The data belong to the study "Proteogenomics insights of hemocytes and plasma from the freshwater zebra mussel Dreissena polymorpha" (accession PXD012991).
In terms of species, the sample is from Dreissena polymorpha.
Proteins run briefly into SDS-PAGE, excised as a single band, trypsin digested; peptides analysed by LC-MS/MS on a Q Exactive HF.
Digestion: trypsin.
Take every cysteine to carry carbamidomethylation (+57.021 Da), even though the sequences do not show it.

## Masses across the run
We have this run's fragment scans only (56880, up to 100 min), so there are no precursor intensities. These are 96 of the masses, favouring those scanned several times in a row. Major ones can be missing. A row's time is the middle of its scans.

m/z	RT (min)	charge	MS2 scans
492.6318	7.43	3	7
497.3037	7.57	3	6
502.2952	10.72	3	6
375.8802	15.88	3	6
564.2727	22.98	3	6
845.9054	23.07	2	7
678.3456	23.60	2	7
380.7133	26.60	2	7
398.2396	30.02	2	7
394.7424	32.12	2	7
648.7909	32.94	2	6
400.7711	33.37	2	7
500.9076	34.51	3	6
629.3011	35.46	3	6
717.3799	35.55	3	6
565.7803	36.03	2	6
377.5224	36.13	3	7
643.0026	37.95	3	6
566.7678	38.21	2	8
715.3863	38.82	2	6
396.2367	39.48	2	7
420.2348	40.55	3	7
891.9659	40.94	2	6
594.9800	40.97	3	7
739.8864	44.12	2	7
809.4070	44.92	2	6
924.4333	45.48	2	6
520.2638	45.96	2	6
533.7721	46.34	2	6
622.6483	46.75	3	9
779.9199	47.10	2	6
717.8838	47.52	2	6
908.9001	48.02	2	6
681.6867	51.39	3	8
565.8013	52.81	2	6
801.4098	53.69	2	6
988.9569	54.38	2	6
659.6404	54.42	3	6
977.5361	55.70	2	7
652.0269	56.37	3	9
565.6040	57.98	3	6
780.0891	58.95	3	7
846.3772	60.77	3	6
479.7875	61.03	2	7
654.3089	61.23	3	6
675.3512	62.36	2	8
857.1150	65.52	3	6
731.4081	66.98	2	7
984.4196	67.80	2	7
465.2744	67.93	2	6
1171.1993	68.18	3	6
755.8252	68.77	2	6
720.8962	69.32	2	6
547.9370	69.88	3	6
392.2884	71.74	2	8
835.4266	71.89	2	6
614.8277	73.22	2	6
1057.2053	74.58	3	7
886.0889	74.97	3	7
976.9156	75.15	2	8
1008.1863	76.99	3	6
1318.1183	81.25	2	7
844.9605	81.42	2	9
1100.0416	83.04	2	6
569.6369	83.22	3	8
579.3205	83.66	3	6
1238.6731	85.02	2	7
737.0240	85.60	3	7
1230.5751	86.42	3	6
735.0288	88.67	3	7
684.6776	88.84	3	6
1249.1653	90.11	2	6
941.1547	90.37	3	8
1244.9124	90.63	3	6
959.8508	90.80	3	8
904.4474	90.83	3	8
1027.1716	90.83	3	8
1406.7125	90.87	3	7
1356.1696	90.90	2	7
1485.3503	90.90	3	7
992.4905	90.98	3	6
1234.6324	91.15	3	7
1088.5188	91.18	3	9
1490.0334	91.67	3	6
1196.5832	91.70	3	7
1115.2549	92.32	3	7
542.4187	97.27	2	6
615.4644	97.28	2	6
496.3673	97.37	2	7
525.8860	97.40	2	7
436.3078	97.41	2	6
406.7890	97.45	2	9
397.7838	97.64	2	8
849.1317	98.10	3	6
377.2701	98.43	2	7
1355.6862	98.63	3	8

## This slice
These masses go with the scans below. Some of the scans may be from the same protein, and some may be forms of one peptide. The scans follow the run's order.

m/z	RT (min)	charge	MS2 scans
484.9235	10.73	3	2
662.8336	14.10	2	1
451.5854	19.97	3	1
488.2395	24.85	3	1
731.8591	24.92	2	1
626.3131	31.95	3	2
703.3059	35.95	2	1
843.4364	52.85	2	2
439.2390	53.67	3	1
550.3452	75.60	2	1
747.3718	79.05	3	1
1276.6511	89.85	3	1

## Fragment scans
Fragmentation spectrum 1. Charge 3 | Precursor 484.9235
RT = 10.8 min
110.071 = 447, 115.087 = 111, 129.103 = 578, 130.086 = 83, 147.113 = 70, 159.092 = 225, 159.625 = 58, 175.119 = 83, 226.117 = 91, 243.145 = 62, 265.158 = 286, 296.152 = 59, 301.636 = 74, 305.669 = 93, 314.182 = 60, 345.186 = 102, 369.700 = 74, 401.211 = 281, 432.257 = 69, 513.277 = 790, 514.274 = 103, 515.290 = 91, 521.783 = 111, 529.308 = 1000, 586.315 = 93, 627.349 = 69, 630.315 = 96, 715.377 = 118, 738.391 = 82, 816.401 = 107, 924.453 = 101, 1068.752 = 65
What each peak is: 129.103 = y1-H2O, 130.086 = y1-NH3, 147.113 = y1, 226.117 = internal PQ, 265.158 = y4++, 305.669 = b6++, 345.186 = b3, 369.700 = b7++, 432.257 = y3, 513.277 = b5, 529.308 = y4, 715.377 = y6, 738.391 = b7, 924.453 = b9
Call: TSRPAPQADPERK (confident)
Source protein: non-specific serine/threonine protein kinase (DPMN_129770, A0A9D4K0U8)

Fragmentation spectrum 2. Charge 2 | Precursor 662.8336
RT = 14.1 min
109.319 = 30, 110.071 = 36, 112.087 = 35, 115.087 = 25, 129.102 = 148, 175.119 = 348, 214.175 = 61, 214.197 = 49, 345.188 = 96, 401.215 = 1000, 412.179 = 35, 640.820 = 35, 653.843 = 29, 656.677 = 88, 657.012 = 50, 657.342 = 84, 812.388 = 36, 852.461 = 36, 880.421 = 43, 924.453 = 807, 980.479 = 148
Compared with scan 1, the neutral mass is about 128.10 Da lighter. Recurring here: that scan's b3 and b9. Moved by the same mass: scan 1's y4 to 401.215 (y3 here).
What each peak is: 112.087 = R-NH3 immonium, 175.119 = y1, 345.188 = b3, 401.215 = y3, 412.179 = internal PQAD, 812.388 = y7, 924.453 = b9, 980.479 = y9
Call: TSRPAPQADPER (probable)
Source protein: non-specific serine/threonine protein kinase (DPMN_129770, A0A9D4K0U8)

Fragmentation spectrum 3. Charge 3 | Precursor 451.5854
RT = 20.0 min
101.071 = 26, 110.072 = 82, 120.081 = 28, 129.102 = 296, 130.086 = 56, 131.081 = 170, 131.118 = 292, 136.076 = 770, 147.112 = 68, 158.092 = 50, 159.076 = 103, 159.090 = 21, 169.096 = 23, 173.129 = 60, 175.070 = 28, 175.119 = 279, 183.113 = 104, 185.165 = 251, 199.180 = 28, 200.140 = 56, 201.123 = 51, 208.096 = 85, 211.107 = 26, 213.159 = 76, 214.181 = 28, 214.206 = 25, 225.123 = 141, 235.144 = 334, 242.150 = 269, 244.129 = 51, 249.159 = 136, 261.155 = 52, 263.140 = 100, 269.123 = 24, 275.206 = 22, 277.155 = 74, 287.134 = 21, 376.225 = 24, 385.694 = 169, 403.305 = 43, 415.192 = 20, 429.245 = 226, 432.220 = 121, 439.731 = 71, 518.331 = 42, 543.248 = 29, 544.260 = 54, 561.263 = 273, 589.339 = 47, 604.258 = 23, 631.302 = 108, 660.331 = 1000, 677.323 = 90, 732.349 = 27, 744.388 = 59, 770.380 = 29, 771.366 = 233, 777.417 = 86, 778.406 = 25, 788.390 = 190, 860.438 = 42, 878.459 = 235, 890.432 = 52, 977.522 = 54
What each peak is: 129.102 = y1-H2O, 130.086 = y1-NH3, 136.076 = Y immonium, 147.112 = y1, 235.144 = a2, 263.140 = b2, 275.206 = y2, 376.225 = b3, 403.305 = y3, 439.731 = y8++, 518.331 = y4, 777.417 = y7, 860.438 = y8-H2O, 878.459 = y8, 977.522 = y9
Call: VYLVTGSDDKKK (confident)
Source protein: non-specific serine/threonine protein kinase (DPMN_129770, A0A9D4K0U8)

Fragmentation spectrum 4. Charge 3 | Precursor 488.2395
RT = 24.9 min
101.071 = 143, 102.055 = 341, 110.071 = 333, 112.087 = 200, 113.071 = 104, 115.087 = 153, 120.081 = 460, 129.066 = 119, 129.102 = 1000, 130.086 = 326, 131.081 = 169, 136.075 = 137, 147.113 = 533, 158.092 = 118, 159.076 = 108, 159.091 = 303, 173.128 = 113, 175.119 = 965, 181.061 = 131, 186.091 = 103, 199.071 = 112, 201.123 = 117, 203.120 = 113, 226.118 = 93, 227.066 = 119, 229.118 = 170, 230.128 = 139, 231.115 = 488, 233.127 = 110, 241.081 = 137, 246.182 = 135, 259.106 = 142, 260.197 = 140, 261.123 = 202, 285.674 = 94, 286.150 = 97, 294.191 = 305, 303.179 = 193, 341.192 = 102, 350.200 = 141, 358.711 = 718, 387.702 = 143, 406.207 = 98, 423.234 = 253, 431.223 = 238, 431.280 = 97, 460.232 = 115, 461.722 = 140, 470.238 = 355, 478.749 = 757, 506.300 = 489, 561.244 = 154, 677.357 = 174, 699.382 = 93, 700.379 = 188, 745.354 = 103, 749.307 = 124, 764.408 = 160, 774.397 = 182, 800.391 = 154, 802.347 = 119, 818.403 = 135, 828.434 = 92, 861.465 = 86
What each peak is: 101.071 = a1, 110.071 = H immonium, 120.081 = F immonium, 129.102 = y1-H2O, 130.086 = y1-NH3, 136.075 = Y immonium, 147.113 = y1, 246.182 = y2, 259.106 = b2-NH3, 406.207 = y7-NH3++, 506.300 = y4, 700.379 = y6, 802.347 = b8-H2O, 828.434 = y7
Call: QFGTSNQGHPYVK (probable)
Source protein: Uncharacterized protein (DPMN_027140, A0A9D4LU75)

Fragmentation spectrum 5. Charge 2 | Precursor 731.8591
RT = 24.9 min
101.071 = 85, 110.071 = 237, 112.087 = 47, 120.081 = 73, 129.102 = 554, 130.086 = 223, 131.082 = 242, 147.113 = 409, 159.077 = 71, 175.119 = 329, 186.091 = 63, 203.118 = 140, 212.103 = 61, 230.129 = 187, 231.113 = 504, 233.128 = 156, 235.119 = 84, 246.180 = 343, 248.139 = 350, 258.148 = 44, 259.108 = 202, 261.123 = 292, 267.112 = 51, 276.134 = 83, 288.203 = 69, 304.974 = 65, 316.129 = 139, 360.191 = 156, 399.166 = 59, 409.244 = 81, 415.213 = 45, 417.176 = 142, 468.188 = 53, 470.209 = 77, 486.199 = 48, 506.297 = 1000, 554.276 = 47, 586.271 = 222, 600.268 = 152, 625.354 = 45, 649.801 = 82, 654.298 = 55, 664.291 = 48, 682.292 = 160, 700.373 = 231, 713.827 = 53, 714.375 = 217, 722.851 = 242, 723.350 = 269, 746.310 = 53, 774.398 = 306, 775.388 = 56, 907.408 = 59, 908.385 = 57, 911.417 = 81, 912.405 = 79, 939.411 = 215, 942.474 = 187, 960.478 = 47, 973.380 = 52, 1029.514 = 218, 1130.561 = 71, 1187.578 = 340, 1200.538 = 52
Same neutral mass as scan 4, in a different charge state and at about the same time. The peaks in common include scan 4's y1, y2, y4 and y6.
What each peak is: 101.071 = a1, 110.071 = H immonium, 120.081 = F immonium, 129.102 = y1-H2O, 130.086 = y1-NH3, 131.082 = internal GT-CO, 147.113 = y1, 159.077 = internal GT, 233.128 = internal PY-CO, 235.119 = internal HP, 246.180 = y2, 248.139 = a2, 259.108 = b2-NH3, 261.123 = internal PY, 276.134 = b2, 316.129 = b3-NH3, 360.191 = internal PYV, 409.244 = y3, 417.176 = b4-NH3, 470.209 = b9-H2O++, 506.297 = y4, 600.268 = b11-H2O++, 649.801 = b12-H2O++, 700.373 = y6, 722.851 = prec-H2O++, 723.350 = prec-NH3++, 746.310 = b7-NH3, 939.411 = b9-H2O, 942.474 = y8, 1029.514 = y9, 1130.561 = y10, 1187.578 = y11
Call: QFGTSNQGHPYVK (confident)
Source protein: Uncharacterized protein (DPMN_027140, A0A9D4LU75)

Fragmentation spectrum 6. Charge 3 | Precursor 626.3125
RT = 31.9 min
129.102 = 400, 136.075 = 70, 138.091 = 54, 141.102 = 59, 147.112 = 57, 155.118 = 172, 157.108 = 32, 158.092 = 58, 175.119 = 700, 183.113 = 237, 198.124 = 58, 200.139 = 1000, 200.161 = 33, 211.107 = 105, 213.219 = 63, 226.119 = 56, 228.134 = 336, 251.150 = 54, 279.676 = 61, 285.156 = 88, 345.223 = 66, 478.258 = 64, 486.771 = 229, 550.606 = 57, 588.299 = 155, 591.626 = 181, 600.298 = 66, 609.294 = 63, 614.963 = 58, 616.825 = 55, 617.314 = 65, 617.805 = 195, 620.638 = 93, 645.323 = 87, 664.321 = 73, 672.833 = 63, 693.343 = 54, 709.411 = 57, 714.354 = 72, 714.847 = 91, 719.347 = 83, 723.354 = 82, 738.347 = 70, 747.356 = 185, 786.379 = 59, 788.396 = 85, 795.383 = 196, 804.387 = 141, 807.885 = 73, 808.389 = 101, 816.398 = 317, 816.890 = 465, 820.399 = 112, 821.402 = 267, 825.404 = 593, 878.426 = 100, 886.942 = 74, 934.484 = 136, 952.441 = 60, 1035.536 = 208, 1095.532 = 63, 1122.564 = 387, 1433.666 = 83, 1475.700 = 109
What each peak is: 157.108 = y1-H2O, 158.092 = y1-NH3, 175.119 = y1, 200.139 = a2, 211.107 = b2-NH3, 228.134 = b2, 279.676 = y4++, 285.156 = b3, 478.258 = y7-NH3++, 486.771 = y7++, 550.606 = y13+++, 588.299 = y14+++, 600.298 = y9-NH3++, 620.638 = prec-NH3+++, 664.321 = y10-NH3++, 672.833 = y10++, 714.354 = y11-H2O++, 714.847 = y11-NH3++, 723.354 = y11++, 816.398 = y13-H2O++, 816.890 = y13-NH3++, 825.404 = y13++
Call: NLGFTQEDREENIRR (confident)
Source protein: Uncharacterized protein (DPMN_027140, A0A9D4LU75)

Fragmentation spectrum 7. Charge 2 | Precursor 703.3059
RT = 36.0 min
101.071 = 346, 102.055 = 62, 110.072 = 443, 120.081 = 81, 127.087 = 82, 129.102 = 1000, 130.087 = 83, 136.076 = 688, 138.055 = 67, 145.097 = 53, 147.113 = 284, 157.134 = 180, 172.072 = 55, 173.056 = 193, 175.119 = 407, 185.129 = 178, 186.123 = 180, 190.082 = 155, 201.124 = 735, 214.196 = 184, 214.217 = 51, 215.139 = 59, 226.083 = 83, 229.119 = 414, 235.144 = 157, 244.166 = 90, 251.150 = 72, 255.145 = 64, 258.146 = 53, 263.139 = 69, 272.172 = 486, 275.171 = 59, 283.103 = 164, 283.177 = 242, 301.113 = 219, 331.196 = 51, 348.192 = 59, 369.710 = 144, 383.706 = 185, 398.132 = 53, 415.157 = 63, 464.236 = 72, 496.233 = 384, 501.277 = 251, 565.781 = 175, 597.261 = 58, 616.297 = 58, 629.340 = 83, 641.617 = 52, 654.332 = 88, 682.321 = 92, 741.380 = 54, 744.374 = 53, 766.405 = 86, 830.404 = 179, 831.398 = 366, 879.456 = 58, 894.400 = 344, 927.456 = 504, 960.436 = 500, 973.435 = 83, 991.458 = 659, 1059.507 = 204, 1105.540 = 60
What each peak is: 101.071 = Q immonium, 120.081 = F immonium, 129.102 = y1-H2O, 130.087 = y1-NH3, 147.113 = y1, 173.056 = b2, 244.166 = y2, 283.103 = b3-H2O, 301.113 = b3, 331.196 = y3, 398.132 = b4-NH3, 415.157 = b4, 464.236 = y9-CH4SO++, 496.233 = y9++, 682.321 = y6, 830.404 = y8-CH4SO, 894.400 = y8, 927.456 = y9-CH4SO, 973.435 = y9-H2O, 991.458 = y9
Call: DGQNPPDGFM[+15.9949]SPK (confident)
Source protein: Uncharacterized protein (DPMN_027140, A0A9D4LU75)
Likely also present: LAYVESQDGTAPR (2+, m/z 703.85): 175.119 = y1, 185.129 = b2, 272.172 = y2, 348.192 = b3, 501.277 = y5, 831.398 = y8, 960.436 = y9, 1059.507 = y10

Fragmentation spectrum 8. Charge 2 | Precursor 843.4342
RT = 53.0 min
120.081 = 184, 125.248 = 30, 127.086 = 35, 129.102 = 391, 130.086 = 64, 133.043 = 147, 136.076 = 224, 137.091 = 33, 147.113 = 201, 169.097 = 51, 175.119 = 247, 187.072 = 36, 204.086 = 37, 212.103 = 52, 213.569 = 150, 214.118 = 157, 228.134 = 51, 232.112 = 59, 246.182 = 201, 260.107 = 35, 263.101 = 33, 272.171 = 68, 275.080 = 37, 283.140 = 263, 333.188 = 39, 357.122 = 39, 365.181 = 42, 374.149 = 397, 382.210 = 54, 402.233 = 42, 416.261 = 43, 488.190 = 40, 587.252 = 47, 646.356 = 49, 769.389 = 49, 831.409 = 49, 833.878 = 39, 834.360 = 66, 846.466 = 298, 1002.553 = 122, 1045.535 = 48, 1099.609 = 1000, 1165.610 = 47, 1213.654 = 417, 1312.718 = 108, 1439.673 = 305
What each peak is: 133.043 = C(cam) immonium, 175.119 = y1, 212.103 = internal NP, 214.118 = b2, 232.112 = internal CV-CO, 260.107 = internal CV, 275.080 = internal NC, 357.122 = b3-NH3, 374.149 = b3, 416.261 = y3, 488.190 = internal NCVN, 646.356 = y5, 846.466 = y7, 1002.553 = y9, 1099.609 = y10, 1213.654 = y11, 1312.718 = y12
Call: VNCVNPGVTVTELQR (confident)
Source protein: Ketoreductase domain-containing protein (DPMN_054036, A0A9D4CMH4)

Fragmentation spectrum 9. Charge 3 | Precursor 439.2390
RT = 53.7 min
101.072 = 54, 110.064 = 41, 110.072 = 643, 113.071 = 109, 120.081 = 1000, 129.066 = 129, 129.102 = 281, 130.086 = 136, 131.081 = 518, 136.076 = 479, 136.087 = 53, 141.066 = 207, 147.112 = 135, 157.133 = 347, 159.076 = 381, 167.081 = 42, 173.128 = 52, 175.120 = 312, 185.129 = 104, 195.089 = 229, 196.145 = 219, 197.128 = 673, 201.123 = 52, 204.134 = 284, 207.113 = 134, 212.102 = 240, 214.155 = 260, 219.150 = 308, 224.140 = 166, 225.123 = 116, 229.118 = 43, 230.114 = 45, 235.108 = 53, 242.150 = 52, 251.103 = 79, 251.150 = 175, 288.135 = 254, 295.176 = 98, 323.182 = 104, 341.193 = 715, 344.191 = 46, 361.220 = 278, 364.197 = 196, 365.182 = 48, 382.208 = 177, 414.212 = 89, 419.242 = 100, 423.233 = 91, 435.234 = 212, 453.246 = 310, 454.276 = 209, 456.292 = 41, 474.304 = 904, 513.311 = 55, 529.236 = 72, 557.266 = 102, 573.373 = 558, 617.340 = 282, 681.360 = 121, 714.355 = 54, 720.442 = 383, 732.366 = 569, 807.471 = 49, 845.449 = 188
What each peak is: 101.072 = a1, 110.072 = H immonium, 129.102 = y1-H2O, 130.086 = y1-NH3, 136.076 = Y immonium, 147.112 = y1, 204.134 = y2, 212.102 = internal ASA-H2O, 214.155 = a2, 224.140 = b2-H2O, 225.123 = b2-NH3, 230.114 = internal ASA, 242.150 = b2, 295.176 = b3-H2O, 323.182 = y3-H2O, 341.193 = y3, 382.208 = b4-H2O, 414.212 = internal YLH, 423.233 = y7++, 453.246 = b5-H2O, 454.276 = y4, 529.236 = internal DYLH, 617.340 = y5, 681.360 = b7-H2O, 714.355 = y6-H2O, 732.366 = y6, 845.449 = y7
Call: QLASALDYLHGK (confident)
Source protein: non-specific serine/threonine protein kinase (DPMN_129770, A0A9D4K0U8)

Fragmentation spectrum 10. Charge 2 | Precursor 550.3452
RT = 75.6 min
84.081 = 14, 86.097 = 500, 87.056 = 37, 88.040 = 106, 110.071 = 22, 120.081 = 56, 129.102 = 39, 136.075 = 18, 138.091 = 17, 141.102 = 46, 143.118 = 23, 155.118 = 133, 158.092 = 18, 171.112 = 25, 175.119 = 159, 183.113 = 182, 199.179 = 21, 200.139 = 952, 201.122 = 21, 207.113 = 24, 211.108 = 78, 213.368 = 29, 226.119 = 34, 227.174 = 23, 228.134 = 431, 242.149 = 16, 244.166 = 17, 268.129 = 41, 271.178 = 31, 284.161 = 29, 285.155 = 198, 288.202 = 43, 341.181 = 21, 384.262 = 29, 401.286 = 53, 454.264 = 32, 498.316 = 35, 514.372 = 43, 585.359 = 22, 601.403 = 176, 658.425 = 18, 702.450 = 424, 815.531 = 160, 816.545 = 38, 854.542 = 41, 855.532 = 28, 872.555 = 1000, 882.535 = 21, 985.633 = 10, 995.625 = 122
What each peak is: 86.097 = L/I immonium, 87.056 = a1, 143.118 = internal LG-CO, 158.092 = y1-NH3, 171.112 = internal LG, 175.119 = y1, 183.113 = internal SI-H2O, 199.179 = internal IL-CO, 200.139 = a2, 201.122 = internal SI, 211.108 = b2-NH3, 227.174 = internal IL, 228.134 = b2, 268.129 = b3-NH3, 271.178 = y2-NH3, 285.155 = b3, 288.202 = y2, 384.262 = y3-NH3, 401.286 = y3, 514.372 = y4, 601.403 = y5, 702.450 = y6, 815.531 = y7, 854.542 = y8-H2O, 855.532 = y8-NH3, 872.555 = y8, 985.633 = y9
Call: NLGLTSILIR (confident)
Source protein: non-specific serine/threonine protein kinase (DPMN_129770, A0A9D4K0U8)

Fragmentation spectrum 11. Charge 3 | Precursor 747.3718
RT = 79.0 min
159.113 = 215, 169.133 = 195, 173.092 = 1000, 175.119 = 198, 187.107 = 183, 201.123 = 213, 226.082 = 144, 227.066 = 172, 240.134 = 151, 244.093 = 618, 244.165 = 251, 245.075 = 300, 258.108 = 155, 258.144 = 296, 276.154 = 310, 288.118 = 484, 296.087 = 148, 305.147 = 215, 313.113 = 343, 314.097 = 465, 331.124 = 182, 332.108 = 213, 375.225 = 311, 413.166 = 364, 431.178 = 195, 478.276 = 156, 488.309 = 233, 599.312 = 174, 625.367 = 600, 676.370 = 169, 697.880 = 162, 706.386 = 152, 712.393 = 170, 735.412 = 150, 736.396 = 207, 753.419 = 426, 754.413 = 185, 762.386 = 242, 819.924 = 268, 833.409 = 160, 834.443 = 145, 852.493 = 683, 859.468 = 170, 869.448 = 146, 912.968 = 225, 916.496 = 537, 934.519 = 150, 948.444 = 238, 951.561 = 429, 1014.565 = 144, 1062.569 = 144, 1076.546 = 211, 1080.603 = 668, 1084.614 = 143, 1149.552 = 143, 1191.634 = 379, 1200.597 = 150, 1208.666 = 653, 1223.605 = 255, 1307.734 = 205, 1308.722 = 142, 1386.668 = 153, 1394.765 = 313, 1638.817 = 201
What each peak is: 159.113 = internal SV-CO, 173.092 = b2, 187.107 = internal SV, 227.066 = internal DE-H2O, 244.093 = internal DQ, 245.075 = internal DE, 258.108 = internal QE, 258.144 = y2-H2O, 276.154 = y2, 288.118 = b3, 313.113 = internal DQS-H2O, 314.097 = internal DES-H2O, 331.124 = internal DQS, 332.108 = internal DES, 375.225 = y3, 431.178 = internal SVDE, 478.276 = internal VQHL, 488.309 = y4, 625.367 = y5, 697.880 = y12++, 735.412 = y6-H2O, 736.396 = y6-NH3, 753.419 = y6, 819.924 = y14++, 852.493 = y7, 869.448 = y15++, 912.968 = y16++, 934.519 = y8-NH3, 951.561 = y8, 1080.603 = y9, 1191.634 = y10-NH3, 1208.666 = y10, 1307.734 = y11, 1394.765 = y12, 1638.817 = y14
Call: TADQSVDESVQEVVQHLVEK (confident)
Source protein: Uncharacterized protein (DPMN_027140, A0A9D4LU75)

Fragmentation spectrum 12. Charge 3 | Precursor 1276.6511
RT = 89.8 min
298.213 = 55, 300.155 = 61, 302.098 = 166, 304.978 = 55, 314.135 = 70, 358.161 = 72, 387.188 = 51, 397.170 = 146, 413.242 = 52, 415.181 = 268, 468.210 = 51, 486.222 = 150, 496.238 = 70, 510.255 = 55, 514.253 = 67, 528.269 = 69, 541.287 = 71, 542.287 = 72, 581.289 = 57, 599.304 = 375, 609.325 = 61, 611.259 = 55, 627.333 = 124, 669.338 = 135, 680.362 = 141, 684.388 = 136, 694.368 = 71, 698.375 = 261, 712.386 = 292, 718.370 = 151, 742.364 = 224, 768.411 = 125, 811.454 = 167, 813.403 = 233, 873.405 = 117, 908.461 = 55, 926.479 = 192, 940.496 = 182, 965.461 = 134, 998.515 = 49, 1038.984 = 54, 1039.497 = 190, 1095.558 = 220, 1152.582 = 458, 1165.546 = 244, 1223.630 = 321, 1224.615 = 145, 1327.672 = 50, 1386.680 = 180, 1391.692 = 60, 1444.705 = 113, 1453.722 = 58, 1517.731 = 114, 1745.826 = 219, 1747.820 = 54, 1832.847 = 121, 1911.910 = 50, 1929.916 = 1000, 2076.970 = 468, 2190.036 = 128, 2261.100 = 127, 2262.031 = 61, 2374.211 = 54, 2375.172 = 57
What each peak is: 298.213 = b3, 300.155 = internal EGI, 302.098 = internal DEG, 314.135 = internal PDT, 358.161 = internal LDE, 413.242 = b4, 415.181 = internal LDEG, 514.253 = internal PDTTV, 541.287 = y4, 542.287 = b5, 581.289 = b6-H2O, 599.304 = b6, 627.333 = internal PDTTVL, 669.338 = y5, 694.368 = b7-H2O, 712.386 = b7, 768.411 = y6, 873.405 = y15++, 940.496 = b9, 965.461 = y17++, 998.515 = y8, 1038.984 = y18++, 1095.558 = y9, 1152.582 = b11, 1223.630 = y11, 1386.680 = y12, 1453.722 = b14, 1517.731 = y13, 1745.826 = y15, 1832.847 = y16, 1911.910 = y17-H2O, 1929.916 = y17, 2076.970 = y18, 2190.036 = y19, 2261.100 = y20, 2374.211 = y21
Call: AILDEGILDPDTTVLAIFPSPMMYAGPTEVQWHAK isolated at M+1 (confident)
Source protein: Uncharacterized protein (DPMN_027140, A0A9D4LU75)

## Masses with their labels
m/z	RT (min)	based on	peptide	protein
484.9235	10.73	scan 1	TSRPAPQADPERK	non-specific serine/threonine protein kinase (A0A9D4K0U8)
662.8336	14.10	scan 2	TSRPAPQADPER	non-specific serine/threonine protein kinase (A0A9D4K0U8)
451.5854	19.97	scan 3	VYLVTGSDDKKK	non-specific serine/threonine protein kinase (A0A9D4K0U8)
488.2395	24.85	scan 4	QFGTSNQGHPYVK	Uncharacterized protein (A0A9D4LU75)
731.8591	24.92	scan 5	QFGTSNQGHPYVK	Uncharacterized protein (A0A9D4LU75)
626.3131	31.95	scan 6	NLGFTQEDREENIRR	Uncharacterized protein (A0A9D4LU75)
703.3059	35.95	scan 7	DGQNPPDGFM[+15.9949]SPK	Uncharacterized protein (A0A9D4LU75)
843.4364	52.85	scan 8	VNCVNPGVTVTELQR	Ketoreductase domain-containing protein (A0A9D4CMH4)
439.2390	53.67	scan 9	QLASALDYLHGK	non-specific serine/threonine protein kinase (A0A9D4K0U8)
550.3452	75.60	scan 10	NLGLTSILIR	non-specific serine/threonine protein kinase (A0A9D4K0U8)
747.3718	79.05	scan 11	TADQSVDESVQEVVQHLVEK	Uncharacterized protein (A0A9D4LU75)
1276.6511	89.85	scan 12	AILDEGILDPDTTVLAIFPSPMMYAGPTEVQWHAK isolated at M+1	Uncharacterized protein (A0A9D4LU75)

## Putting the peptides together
- Scans 1, 2, 3, 9 and 10: 5 peptides of non-specific serine/threonine protein kinase (DPMN_129770, A0A9D4K0U8). These scans cover residues 21-32, 116-127 and 338-360 of its 428 residues.
- Scans 4, 5, 6, 7, 11 and 12: 5 peptides of Uncharacterized protein (DPMN_027140, A0A9D4LU75). These scans cover residues 81-95, 187-206, 338-350, 457-491 and 580-592 of its 607 residues.